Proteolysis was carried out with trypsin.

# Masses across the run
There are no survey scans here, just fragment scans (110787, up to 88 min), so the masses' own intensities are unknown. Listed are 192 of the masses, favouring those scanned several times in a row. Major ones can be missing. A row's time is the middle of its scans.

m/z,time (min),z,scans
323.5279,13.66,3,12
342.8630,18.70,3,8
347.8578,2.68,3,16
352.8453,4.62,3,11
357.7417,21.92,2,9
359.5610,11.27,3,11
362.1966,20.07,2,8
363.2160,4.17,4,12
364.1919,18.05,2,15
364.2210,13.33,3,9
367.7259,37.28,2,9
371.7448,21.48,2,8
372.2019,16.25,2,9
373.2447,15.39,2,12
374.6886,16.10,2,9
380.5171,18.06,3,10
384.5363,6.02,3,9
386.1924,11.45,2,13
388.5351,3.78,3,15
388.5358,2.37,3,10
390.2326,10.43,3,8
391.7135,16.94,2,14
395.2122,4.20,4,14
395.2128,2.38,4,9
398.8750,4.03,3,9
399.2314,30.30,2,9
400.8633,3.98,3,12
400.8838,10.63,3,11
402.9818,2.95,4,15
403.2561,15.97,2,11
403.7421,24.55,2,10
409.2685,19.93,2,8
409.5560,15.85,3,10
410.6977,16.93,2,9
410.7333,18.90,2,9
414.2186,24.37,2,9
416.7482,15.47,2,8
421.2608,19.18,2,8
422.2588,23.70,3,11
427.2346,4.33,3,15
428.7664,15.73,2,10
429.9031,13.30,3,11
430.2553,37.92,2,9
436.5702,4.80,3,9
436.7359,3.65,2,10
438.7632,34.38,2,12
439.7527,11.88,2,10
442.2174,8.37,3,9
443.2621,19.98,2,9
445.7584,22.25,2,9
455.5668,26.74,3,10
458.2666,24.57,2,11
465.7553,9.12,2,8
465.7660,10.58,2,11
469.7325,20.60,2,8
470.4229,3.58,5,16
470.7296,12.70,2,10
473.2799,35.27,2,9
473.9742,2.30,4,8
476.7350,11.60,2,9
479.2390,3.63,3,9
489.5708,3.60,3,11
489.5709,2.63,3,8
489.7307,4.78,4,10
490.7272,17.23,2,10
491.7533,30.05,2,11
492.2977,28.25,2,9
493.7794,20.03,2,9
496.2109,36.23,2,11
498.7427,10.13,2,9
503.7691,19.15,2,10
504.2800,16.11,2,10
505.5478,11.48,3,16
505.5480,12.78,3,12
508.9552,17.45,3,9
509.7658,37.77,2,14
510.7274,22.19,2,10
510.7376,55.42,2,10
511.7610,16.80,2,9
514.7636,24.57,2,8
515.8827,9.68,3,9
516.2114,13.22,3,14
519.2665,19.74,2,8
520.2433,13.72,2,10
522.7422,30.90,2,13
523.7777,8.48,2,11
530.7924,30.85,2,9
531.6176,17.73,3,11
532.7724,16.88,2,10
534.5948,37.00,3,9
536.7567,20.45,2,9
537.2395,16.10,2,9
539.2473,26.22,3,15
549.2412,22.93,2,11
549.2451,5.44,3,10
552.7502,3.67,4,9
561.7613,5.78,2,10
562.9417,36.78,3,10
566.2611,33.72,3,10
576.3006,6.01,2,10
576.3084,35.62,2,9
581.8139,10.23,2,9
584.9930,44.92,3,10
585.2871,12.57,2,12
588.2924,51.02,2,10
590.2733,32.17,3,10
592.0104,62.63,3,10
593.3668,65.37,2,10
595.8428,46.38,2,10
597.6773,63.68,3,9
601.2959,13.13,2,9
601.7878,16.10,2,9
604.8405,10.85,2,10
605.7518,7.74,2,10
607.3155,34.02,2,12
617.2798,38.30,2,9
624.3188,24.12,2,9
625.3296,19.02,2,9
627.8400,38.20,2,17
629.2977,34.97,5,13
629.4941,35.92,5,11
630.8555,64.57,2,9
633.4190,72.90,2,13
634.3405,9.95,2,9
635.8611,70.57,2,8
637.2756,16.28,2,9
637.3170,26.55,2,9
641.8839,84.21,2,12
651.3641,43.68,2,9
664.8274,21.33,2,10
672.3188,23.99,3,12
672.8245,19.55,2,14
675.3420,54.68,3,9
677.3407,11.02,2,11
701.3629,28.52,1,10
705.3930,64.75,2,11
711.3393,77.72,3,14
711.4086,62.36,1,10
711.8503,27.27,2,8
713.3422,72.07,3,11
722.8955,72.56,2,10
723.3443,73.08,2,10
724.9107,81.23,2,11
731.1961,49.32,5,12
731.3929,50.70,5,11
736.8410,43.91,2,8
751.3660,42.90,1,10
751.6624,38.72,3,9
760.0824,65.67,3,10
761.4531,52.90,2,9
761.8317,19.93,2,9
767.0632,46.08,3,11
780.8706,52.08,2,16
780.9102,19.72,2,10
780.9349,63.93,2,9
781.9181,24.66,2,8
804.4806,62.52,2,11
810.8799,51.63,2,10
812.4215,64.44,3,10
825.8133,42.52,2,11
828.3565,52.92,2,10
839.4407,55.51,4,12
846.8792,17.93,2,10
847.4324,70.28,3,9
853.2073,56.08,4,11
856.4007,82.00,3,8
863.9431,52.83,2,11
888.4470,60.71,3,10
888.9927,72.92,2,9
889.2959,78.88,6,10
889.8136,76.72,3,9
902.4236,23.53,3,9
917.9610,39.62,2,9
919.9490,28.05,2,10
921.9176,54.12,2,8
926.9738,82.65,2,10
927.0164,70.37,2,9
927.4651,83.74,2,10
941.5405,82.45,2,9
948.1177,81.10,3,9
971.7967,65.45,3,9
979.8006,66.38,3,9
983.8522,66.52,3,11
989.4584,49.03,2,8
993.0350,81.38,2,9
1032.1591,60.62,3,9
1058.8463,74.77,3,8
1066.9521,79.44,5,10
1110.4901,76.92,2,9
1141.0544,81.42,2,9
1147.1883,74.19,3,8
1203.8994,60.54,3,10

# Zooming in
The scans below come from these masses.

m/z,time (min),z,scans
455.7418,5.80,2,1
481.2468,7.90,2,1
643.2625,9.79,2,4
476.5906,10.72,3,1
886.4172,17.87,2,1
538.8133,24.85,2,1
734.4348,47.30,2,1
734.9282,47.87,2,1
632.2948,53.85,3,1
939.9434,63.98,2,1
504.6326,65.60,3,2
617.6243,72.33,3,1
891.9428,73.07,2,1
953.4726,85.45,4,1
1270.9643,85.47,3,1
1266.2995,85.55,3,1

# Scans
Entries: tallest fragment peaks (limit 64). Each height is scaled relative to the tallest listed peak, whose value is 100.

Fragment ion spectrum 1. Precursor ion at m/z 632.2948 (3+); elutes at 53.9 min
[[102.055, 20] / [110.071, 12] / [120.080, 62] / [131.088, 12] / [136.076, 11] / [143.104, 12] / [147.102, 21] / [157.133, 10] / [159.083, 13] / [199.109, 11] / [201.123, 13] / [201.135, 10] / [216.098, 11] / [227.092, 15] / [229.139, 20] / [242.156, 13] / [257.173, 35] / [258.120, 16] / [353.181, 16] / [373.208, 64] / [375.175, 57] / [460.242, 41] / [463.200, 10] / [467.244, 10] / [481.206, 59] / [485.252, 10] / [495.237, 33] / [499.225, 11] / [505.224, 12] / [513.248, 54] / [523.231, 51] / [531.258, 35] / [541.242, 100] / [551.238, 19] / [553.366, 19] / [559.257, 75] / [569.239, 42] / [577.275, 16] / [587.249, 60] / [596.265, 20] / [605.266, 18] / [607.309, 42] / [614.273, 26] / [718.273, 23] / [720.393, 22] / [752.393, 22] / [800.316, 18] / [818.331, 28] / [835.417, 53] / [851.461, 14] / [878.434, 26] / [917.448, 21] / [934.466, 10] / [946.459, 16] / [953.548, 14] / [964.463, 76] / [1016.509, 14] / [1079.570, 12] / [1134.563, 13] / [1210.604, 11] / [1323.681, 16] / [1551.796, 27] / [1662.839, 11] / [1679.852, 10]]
Best match: EQLQDM(+15.99)GLEDLFSPEK
Confidence: near certain, 99%
Fragment ions: 373.21 -> y3, 460.24 -> y4, 607.31 -> y5, 720.39 -> y6, 835.42 -> y7, 964.46 -> y8, 1134.56 -> y10, 614.27 -> b5, 818.33 -> b7, 946.46 -> y8-H2O, 353.18 -> b3-H2O, 596.27 -> b5-H2O, 800.32 -> b7-H2O, 102.06 -> a1, 120.08 -> immonium F

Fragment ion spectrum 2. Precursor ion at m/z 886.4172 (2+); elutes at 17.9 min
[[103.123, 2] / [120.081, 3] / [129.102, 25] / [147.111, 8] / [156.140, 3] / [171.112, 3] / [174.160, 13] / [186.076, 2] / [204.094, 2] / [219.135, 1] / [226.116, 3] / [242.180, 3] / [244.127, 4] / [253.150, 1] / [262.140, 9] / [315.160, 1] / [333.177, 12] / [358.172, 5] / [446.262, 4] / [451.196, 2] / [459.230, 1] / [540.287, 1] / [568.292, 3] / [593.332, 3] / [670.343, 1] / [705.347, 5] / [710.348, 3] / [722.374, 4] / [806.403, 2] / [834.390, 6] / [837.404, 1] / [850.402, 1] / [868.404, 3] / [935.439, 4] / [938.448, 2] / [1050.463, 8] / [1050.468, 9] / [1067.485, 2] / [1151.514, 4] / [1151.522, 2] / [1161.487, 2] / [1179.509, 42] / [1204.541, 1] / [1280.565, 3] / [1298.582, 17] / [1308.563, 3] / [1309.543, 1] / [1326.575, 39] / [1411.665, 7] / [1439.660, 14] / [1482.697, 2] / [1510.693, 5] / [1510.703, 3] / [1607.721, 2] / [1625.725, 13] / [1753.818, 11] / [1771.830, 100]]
Best match: RTYFHETDEFIADK
Confidence: near certain, 99%
Fragment ions: 147.11 -> y1, 262.14 -> y2, 333.18 -> y3, 446.26 -> y4, 593.33 -> y5, 722.37 -> y6, 837.40 -> y7, 938.45 -> y8, 1067.49 -> y9, 1204.54 -> y10, 568.29 -> b4, 705.35 -> b5, 834.39 -> b6, 935.44 -> b7, 1050.46 -> b8, 1179.51 -> b9, 1326.58 -> b10, 1439.66 -> b11, 1510.69 -> b12, 1625.73 -> b13, 129.10 -> y1-H2O, 244.13 -> y2-H2O, 1161.49 -> b9-H2O, 1308.56 -> b10-H2O, 1309.54 -> b10-NH3, 1607.72 -> b13-H2O, 1151.51 -> a9, 1298.58 -> a10, 1411.67 -> a11, 1482.70 -> a12, 1771.83 -> precursor, 120.08 -> immonium F

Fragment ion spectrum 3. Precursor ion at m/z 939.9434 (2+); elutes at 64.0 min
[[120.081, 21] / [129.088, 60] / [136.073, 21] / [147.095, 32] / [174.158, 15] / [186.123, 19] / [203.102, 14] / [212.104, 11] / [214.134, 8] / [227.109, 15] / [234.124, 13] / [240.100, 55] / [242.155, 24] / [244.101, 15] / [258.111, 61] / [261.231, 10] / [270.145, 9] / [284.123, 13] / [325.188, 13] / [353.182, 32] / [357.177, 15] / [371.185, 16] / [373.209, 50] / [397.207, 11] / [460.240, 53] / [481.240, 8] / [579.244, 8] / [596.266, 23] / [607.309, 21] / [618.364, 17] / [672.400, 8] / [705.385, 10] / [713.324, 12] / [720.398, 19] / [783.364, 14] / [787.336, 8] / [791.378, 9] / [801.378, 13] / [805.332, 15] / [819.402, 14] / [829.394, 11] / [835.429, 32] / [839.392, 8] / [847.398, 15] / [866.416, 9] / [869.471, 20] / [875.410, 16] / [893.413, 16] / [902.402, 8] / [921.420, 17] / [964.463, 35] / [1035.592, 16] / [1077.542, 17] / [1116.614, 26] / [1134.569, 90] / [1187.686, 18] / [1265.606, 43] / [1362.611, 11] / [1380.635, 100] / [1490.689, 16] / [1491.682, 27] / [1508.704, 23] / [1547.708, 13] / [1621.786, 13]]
Compared with scan 1, this peptide measures about 15.99 Da lighter. Shared peaks include that scan's y3, y4, y5, y6, y7, y8 and y10.
Best match: EQLQDMGLEDLFSPEK
Confidence: near certain, 99%
Fragment ions: 373.21 -> y3, 460.24 -> y4, 607.31 -> y5, 720.40 -> y6, 835.43 -> y7, 964.46 -> y8, 1077.54 -> y9, 1134.57 -> y10, 1265.61 -> y11, 1380.64 -> y12, 1508.70 -> y13, 1621.79 -> y14, 875.41 -> y15++, 258.11 -> b2, 1362.61 -> y12-H2O, 1490.69 -> y13-H2O, 1491.68 -> y13-NH3, 866.42 -> y15-H2O++, 240.10 -> b2-H2O, 353.18 -> b3-H2O, 481.24 -> b4-H2O, 596.27 -> b5-H2O, 357.18 -> internal LQD, 120.08 -> immonium F

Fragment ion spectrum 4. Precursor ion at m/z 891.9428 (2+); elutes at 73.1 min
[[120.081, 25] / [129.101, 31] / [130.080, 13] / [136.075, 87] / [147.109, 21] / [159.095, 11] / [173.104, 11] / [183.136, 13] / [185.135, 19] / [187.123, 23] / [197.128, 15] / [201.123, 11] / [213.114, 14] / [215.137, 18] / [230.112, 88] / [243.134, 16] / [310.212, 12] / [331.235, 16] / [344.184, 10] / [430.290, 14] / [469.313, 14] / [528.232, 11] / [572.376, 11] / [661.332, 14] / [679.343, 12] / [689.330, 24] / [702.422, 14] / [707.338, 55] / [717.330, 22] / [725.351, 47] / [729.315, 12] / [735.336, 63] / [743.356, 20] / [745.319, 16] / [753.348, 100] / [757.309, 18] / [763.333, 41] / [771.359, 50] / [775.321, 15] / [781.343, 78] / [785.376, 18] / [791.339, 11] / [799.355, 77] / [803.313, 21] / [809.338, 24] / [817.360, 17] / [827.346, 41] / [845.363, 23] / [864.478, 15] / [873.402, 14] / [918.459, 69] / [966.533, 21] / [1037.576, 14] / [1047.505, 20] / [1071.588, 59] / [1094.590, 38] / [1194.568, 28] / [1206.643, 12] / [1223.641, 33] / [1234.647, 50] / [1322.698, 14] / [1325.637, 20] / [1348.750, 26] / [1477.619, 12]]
Best match: LTLEMFEPISDDIMK isolated at M+1
Confidence: very likely, 90%
Fragment ions: 918.46 -> y8, 1047.51 -> y9, 1194.57 -> y10, 1325.64 -> y11, 215.14 -> b2, 129.10 -> y1-H2O, 197.13 -> b2-H2O, 310.21 -> b3-H2O, 120.08 -> immonium F

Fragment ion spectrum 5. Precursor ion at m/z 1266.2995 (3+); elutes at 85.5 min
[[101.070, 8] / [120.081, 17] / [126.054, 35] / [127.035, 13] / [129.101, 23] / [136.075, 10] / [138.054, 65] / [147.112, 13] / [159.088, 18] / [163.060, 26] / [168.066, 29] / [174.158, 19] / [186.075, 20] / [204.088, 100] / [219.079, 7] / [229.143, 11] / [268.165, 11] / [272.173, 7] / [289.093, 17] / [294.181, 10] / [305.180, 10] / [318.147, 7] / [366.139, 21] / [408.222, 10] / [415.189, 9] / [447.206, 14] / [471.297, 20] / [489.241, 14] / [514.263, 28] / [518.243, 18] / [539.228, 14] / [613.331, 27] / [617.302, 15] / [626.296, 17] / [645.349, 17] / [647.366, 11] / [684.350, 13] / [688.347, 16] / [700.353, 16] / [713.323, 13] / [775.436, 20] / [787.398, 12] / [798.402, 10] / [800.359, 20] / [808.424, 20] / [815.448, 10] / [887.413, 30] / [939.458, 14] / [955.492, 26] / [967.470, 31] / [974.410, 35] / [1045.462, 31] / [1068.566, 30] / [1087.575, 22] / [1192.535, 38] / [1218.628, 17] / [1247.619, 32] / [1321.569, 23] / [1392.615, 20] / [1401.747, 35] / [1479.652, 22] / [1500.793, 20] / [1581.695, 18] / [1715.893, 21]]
Best match: ASQQVVSSTSLVNPLGISSFIVTSAEFASSSSSMNFK isolated at M+2
Confidence: very likely, 95%
Fragment ions: 147.11 -> y1, 294.18 -> y2, 408.22 -> y3, 626.30 -> y5, 713.32 -> y6, 800.36 -> y7, 974.41 -> y9, 1045.46 -> y10, 1192.54 -> y11, 1321.57 -> y12, 1392.62 -> y13, 1479.65 -> y14, 1247.62 -> y24++, 415.19 -> b4, 514.26 -> b5, 613.33 -> b6, 700.35 -> b7, 787.40 -> b8, 129.10 -> y1-H2O, 268.17 -> internal PLG, 101.07 -> immonium Q, 120.08 -> immonium F

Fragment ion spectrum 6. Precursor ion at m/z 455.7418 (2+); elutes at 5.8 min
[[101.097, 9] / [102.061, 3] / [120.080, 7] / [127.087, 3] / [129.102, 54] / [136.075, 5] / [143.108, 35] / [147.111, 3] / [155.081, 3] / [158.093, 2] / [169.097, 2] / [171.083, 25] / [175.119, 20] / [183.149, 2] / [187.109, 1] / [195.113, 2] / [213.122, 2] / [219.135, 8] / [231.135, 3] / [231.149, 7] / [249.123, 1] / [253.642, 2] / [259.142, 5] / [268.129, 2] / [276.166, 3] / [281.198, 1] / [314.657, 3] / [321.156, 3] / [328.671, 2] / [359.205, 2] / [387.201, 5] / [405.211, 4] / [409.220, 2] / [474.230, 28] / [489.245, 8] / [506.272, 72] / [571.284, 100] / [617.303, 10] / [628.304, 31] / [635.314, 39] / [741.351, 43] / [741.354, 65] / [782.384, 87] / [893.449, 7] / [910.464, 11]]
Best match: KFEPAYR
Confidence: near certain, 99%
Fragment ions: 175.12 -> y1, 409.22 -> y3, 506.27 -> y4, 253.64 -> y4++, 635.31 -> y5, 782.38 -> y6, 405.21 -> b3, 158.09 -> y1-NH3, 321.16 -> y2-NH3, 489.25 -> y4-NH3, 617.30 -> y5-H2O, 259.14 -> b2-NH3, 387.20 -> b3-H2O, 120.08 -> immonium F, 136.08 -> immonium Y

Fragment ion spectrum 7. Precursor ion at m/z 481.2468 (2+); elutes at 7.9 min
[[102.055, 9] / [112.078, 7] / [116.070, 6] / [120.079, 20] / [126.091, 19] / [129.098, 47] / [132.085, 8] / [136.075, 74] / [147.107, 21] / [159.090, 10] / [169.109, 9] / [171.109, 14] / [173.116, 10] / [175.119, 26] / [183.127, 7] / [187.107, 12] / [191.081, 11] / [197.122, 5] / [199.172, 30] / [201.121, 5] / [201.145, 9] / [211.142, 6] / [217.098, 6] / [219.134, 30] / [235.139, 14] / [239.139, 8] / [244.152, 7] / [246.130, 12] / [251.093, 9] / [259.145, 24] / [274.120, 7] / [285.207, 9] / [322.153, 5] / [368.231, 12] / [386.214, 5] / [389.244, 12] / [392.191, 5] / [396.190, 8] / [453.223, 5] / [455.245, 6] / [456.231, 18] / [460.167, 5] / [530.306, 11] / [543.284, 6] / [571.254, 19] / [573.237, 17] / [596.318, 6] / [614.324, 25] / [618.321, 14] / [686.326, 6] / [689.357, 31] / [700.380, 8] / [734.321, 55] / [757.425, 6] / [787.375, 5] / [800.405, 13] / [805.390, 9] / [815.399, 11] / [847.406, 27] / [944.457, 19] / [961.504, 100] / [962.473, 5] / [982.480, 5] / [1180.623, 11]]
Best match: DWRDITR
Confidence: long shot, 30%
Fragment ions: 175.12 -> y1, 389.24 -> y3, 573.24 -> b4, 686.33 -> b5, 787.38 -> b6, 259.15 -> y2-NH3, 274.12 -> a2, 159.09 -> immonium W

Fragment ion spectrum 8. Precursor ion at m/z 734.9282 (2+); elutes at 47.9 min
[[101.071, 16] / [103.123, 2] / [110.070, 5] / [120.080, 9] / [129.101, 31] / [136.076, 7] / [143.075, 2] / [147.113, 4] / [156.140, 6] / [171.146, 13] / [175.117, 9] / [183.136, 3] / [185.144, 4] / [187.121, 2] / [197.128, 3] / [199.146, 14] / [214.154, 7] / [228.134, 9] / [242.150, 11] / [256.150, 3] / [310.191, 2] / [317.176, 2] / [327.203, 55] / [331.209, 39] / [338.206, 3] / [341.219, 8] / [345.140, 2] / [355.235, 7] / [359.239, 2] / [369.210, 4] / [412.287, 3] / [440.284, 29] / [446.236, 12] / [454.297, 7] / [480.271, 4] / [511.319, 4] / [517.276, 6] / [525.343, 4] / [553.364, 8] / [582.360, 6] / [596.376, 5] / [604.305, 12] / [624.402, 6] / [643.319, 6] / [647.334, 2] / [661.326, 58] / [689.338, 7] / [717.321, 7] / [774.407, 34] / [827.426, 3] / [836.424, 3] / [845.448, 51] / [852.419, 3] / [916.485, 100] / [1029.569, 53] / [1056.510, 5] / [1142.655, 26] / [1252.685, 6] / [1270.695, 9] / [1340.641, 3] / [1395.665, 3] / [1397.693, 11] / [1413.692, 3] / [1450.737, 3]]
Best match: VVQLIAAIGSAN(+0.98)GVR
Confidence: near certain, 99%
Fragment ions: 175.12 -> y1, 331.21 -> y3, 446.24 -> y4, 517.28 -> y5, 604.31 -> y6, 661.33 -> y7, 774.41 -> y8, 845.45 -> y9, 916.49 -> y10, 1029.57 -> y11, 1142.66 -> y12, 199.15 -> b2, 327.20 -> b3, 440.28 -> b4, 553.36 -> b5, 624.40 -> b6, 643.32 -> y7-H2O, 214.15 -> internal QL-CO, 228.13 -> internal VQ, 242.15 -> internal QL, 341.22 -> internal VQL, 355.24 -> internal QLI, 101.07 -> immonium Q

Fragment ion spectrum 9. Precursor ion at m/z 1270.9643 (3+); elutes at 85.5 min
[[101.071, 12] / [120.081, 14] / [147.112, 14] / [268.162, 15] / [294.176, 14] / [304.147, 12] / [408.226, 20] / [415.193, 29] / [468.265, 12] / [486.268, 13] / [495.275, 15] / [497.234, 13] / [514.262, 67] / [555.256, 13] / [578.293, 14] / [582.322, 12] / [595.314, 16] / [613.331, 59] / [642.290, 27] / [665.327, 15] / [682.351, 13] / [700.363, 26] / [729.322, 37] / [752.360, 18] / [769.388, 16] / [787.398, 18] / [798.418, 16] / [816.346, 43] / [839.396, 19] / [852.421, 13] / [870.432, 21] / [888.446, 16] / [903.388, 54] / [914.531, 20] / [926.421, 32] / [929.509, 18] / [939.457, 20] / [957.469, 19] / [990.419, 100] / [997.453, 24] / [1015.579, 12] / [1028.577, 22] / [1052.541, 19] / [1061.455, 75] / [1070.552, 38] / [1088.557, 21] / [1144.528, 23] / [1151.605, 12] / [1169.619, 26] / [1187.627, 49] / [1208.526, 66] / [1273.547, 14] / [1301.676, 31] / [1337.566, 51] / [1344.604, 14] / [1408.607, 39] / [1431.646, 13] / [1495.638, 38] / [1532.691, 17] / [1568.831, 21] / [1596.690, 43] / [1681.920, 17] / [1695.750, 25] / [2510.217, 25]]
Best match: ASQQVVSSTSLVNPLGISSFIVTSAEFASSSSSM(+15.99)NFK
Confidence: near certain, 99%
Fragment ions: 147.11 -> y1, 408.23 -> y3, 555.26 -> y4, 642.29 -> y5, 729.32 -> y6, 816.35 -> y7, 903.39 -> y8, 990.42 -> y9, 1061.46 -> y10, 1208.53 -> y11, 1337.57 -> y12, 1408.61 -> y13, 1495.64 -> y14, 1596.69 -> y15, 1695.75 -> y16, 2510.22 -> y24, 415.19 -> b4, 514.26 -> b5, 613.33 -> b6, 700.36 -> b7, 787.40 -> b8, 888.45 -> b9, 1088.56 -> b11, 1187.63 -> b12, 1301.68 -> b13, 1568.83 -> b16, 1681.92 -> b17, 578.29 -> y5-CH4SO, 665.33 -> y6-CH4SO, 752.36 -> y7-CH4SO, 926.42 -> y9-CH4SO, 997.45 -> y10-CH4SO, 1144.53 -> y11-CH4SO, 1344.60 -> y13-CH4SO, 1431.65 -> y14-CH4SO, 1532.69 -> y15-CH4SO, 497.23 -> b5-NH3, 595.31 -> b6-H2O, 682.35 -> b7-H2O, 769.39 -> b8-H2O, 870.43 -> b9-H2O, 957.47 -> b10-H2O, 1070.55 -> b11-H2O, 1169.62 -> b12-H2O, 486.27 -> a5, 101.07 -> immonium Q, 120.08 -> immonium F

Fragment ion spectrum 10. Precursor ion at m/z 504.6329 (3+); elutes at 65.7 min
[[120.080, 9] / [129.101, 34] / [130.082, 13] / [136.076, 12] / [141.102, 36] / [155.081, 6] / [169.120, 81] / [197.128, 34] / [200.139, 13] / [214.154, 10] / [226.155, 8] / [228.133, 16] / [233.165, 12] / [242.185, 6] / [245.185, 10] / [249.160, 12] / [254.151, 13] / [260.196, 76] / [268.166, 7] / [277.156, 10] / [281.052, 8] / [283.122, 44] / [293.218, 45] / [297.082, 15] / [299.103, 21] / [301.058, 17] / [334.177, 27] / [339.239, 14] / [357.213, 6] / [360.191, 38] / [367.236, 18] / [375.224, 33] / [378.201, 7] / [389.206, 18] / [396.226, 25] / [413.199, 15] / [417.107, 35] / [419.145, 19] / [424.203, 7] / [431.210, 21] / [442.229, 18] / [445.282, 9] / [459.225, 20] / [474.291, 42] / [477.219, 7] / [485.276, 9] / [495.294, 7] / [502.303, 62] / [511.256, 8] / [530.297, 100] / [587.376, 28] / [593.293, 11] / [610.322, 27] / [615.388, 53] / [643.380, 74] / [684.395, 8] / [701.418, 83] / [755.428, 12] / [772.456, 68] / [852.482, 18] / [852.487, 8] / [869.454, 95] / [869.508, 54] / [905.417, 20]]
Best match: PVYLGLPANLVDLK
Confidence: near certain, 99%
Fragment ions: 260.20 -> y2, 375.22 -> y3, 474.29 -> y4, 587.38 -> y5, 701.42 -> y6, 772.46 -> y7, 869.51 -> y8, 197.13 -> b2, 360.19 -> b3, 530.30 -> b5, 643.38 -> b6, 129.10 -> y1-H2O, 242.19 -> y2-H2O, 357.21 -> y3-H2O, 684.40 -> y6-NH3, 755.43 -> y7-NH3, 852.48 -> y8-NH3, 502.30 -> a5, 615.39 -> a6, 200.14 -> internal NL-CO, 228.13 -> internal NL, 249.16 -> internal YL-CO, 268.17 -> internal GLP, 277.16 -> internal YL, 334.18 -> internal YLG, 396.23 -> internal LPAN, 442.23 -> internal NLVD, 495.29 -> internal PANLV, 610.32 -> internal PANLVD, 136.08 -> immonium Y

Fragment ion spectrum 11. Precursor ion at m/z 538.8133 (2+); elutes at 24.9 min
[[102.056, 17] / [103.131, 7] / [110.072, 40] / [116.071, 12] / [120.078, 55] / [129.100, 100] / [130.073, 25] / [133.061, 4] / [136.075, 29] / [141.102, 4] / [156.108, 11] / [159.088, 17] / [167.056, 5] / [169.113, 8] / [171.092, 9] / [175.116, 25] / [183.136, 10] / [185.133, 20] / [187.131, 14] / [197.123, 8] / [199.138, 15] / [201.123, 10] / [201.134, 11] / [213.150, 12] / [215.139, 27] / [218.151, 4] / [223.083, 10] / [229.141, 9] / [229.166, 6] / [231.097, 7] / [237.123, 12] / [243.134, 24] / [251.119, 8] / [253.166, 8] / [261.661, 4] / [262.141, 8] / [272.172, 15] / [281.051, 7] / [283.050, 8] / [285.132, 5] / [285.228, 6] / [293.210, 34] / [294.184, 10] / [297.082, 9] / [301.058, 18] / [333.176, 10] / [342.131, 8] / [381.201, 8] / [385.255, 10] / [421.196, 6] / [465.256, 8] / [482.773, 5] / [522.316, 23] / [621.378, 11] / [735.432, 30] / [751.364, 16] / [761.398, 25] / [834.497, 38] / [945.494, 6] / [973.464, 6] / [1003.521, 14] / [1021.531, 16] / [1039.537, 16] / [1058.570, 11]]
Best match: LEVNVHLPR
Confidence: near certain, 99%
Fragment ions: 175.12 -> y1, 272.17 -> y2, 385.26 -> y3, 522.32 -> y4, 261.66 -> y4++, 621.38 -> y5, 735.43 -> y6, 834.50 -> y7, 243.13 -> b2, 215.14 -> a2, 102.06 -> immonium E, 110.07 -> immonium H

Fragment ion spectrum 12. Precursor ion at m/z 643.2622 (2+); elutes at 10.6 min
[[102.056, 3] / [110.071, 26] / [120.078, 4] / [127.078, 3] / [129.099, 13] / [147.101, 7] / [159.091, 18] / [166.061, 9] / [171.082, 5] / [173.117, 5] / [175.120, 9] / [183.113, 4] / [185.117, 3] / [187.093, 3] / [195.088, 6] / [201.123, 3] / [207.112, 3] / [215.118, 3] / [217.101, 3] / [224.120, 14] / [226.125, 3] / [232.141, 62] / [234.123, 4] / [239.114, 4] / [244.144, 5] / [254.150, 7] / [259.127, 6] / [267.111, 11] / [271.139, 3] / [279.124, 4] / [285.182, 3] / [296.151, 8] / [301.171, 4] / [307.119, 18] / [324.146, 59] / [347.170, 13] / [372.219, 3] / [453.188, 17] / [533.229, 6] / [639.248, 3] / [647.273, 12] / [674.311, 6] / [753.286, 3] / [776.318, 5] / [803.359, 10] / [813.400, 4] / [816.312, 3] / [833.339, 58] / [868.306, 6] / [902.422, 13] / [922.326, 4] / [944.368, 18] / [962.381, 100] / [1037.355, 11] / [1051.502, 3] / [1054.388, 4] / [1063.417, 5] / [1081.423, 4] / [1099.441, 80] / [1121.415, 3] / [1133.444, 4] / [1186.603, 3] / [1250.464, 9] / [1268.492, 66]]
Best match: WHEGENGEDGR
Confidence: near certain, 99%
Fragment ions: 175.12 -> y1, 232.14 -> y2, 347.17 -> y3, 533.23 -> y5, 647.27 -> y6, 776.32 -> y7, 833.34 -> y8, 962.38 -> y9, 1099.44 -> y10, 324.15 -> b2, 453.19 -> b3, 639.25 -> b5, 1054.39 -> b9, 816.31 -> y8-NH3, 944.37 -> y9-H2O, 1081.42 -> y10-H2O, 922.33 -> b8-NH3, 1037.36 -> b9-NH3, 296.15 -> a2, 239.11 -> internal HE-CO, 267.11 -> internal HE, 102.06 -> immonium E, 110.07 -> immonium H, 159.09 -> immonium W

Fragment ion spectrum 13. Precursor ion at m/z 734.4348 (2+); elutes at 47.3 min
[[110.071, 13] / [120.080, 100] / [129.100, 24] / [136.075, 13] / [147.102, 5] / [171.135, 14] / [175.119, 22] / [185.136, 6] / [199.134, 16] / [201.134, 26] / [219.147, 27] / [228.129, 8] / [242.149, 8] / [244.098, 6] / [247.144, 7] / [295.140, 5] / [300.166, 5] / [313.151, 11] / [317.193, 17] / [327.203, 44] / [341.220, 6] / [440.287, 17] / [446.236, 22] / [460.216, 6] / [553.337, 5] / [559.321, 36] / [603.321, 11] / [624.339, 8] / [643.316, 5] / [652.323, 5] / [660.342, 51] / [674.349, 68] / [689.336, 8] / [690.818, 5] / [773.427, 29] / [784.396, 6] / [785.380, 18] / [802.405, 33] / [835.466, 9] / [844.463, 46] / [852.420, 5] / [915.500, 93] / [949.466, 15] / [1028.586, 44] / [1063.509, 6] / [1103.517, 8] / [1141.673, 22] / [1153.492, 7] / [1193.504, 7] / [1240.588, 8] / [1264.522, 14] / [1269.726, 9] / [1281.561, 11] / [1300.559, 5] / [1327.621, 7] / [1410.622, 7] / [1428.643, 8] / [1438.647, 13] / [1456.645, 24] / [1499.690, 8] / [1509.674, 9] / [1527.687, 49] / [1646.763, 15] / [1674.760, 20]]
Against scan 8, the neutral mass is about 0.99 Da lighter. The peaks in common include that scan's b3, b4 and y1. Moved by the same mass: scan 8's y6 to 603.32, y7 to 660.34, y8 to 773.43, y9 to 844.46, y10 to 915.50.
Best match: VVQLIAAIGSANGVR
Confidence: near certain, 99%
Fragment ions: 175.12 -> y1, 603.32 -> y6, 660.34 -> y7, 773.43 -> y8, 844.46 -> y9, 915.50 -> y10, 1028.59 -> y11, 1141.67 -> y12, 1269.73 -> y13, 327.20 -> b3, 440.29 -> b4, 643.32 -> y7-NH3, 242.15 -> internal AIG, 341.22 -> internal VQL
Likely interfering peptide: FVQDAHELYHSEAFPTNFQDLEAAR, charge 4, m/z 734.60; its peaks: 247.14 -> b2, 317.19 -> y3, 446.24 -> y4, 559.32 -> y5, 674.35 -> y6, 802.41 -> y7, 1063.51 -> y9, 1103.52 -> b9, 1456.65 -> b12, 1527.69 -> b13, 1674.76 -> b14

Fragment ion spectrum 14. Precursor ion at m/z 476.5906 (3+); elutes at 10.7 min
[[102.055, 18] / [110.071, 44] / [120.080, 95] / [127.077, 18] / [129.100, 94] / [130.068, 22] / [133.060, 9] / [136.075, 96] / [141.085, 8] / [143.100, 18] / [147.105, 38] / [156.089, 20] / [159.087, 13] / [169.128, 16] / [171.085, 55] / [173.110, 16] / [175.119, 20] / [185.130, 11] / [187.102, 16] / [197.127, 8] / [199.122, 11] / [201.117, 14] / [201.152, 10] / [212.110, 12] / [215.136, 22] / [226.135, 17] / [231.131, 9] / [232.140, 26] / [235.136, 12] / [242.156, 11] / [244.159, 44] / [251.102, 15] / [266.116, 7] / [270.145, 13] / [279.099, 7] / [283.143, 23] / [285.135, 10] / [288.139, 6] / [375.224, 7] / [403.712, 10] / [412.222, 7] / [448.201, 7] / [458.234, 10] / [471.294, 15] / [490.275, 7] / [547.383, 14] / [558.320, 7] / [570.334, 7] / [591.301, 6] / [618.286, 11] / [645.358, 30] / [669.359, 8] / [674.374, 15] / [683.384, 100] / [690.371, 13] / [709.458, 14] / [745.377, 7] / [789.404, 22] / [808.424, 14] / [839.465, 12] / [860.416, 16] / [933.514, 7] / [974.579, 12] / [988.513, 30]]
Best match: LEPVKDDDQLVR isolated at M+1
Confidence: toss-up, 60%
Fragment ions: 175.12 -> y1, 745.38 -> y6, 860.42 -> y7, 988.51 -> y8, 448.20 -> b8-NH3++, 215.14 -> a2, 102.06 -> immonium E

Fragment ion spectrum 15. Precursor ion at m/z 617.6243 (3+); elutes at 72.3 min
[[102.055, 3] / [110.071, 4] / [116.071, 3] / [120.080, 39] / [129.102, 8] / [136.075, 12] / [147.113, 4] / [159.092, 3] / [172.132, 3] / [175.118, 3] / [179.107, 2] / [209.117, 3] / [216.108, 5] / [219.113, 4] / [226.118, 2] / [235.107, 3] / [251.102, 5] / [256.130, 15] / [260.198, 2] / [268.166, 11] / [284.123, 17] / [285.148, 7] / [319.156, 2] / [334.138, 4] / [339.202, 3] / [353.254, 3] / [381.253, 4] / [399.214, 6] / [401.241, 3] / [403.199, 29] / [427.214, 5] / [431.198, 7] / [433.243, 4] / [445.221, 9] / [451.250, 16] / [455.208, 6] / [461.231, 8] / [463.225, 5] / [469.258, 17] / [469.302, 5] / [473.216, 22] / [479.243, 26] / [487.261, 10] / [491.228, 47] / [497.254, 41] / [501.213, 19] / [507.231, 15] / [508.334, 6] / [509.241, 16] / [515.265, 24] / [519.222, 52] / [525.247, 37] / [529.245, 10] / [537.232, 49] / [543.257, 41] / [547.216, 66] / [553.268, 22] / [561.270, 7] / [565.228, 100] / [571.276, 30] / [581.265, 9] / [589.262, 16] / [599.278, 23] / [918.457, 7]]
Best match: no peptide assigned

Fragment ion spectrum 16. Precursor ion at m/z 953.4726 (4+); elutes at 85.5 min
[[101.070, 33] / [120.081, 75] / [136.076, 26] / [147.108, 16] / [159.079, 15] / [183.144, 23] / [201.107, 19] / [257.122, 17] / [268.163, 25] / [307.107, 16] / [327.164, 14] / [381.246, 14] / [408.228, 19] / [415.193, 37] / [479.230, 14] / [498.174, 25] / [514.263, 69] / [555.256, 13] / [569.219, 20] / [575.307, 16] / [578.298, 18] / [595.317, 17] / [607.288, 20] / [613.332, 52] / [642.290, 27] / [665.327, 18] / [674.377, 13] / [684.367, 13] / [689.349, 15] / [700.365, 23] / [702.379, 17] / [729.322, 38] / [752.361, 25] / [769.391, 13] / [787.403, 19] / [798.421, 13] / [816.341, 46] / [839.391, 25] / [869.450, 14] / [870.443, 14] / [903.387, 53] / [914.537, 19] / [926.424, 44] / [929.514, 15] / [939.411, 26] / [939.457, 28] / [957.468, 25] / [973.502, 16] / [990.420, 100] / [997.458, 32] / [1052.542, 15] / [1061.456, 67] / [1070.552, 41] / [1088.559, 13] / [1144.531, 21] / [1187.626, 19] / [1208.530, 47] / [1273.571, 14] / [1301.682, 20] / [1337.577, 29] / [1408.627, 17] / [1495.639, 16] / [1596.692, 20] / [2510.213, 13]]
Same neutral mass as scan 9, in a different charge state and at about the same time. The peaks in common include scan 9's y9, y10, y11, y12, y13, y14, y15 and y24.
Best match: ASQQVVSSTSLVNPLGISSFIVTSAEFASSSSSM(+15.99)NFK
Confidence: near certain, 99%
Fragment ions: 408.23 -> y3, 555.26 -> y4, 642.29 -> y5, 729.32 -> y6, 816.34 -> y7, 903.39 -> y8, 990.42 -> y9, 1061.46 -> y10, 1208.53 -> y11, 1337.58 -> y12, 1408.63 -> y13, 1495.64 -> y14, 1596.69 -> y15, 2510.21 -> y24, 159.08 -> b2, 415.19 -> b4, 514.26 -> b5, 613.33 -> b6, 700.37 -> b7, 787.40 -> b8, 1088.56 -> b11, 1187.63 -> b12, 1301.68 -> b13, 578.30 -> y5-CH4SO, 665.33 -> y6-CH4SO, 752.36 -> y7-CH4SO, 926.42 -> y9-CH4SO, 997.46 -> y10-CH4SO, 1144.53 -> y11-CH4SO, 1273.57 -> y12-CH4SO, 839.39 -> y16-H2O++, 595.32 -> b6-H2O, 769.39 -> b8-H2O, 870.44 -> b9-H2O, 957.47 -> b10-H2O, 1070.55 -> b11-H2O, 101.07 -> immonium Q, 120.08 -> immonium F

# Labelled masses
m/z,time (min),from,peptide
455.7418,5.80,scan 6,KFEPAYR
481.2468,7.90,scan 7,DWRDITR (only a guess)
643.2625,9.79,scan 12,WHEGENGEDGR
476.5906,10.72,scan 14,LEPVKDDDQLVR isolated at M+1 (uncertain)
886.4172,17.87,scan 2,RTYFHETDEFIADK
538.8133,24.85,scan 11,LEVNVHLPR
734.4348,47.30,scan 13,VVQLIAAIGSANGVR
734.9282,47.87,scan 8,VVQLIAAIGSAN(+0.98)GVR
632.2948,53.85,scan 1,EQLQDM(+15.99)GLEDLFSPEK
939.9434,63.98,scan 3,EQLQDMGLEDLFSPEK
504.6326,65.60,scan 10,PVYLGLPANLVDLK
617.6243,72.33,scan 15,no label
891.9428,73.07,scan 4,LTLEMFEPISDDIMK isolated at M+1
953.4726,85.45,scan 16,ASQQVVSSTSLVNPLGISSFIVTSAEFASSSSSM(+15.99)NFK
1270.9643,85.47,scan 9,ASQQVVSSTSLVNPLGISSFIVTSAEFASSSSSM(+15.99)NFK
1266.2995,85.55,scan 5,ASQQVVSSTSLVNPLGISSFIVTSAEFASSSSSMNFK isolated at M+2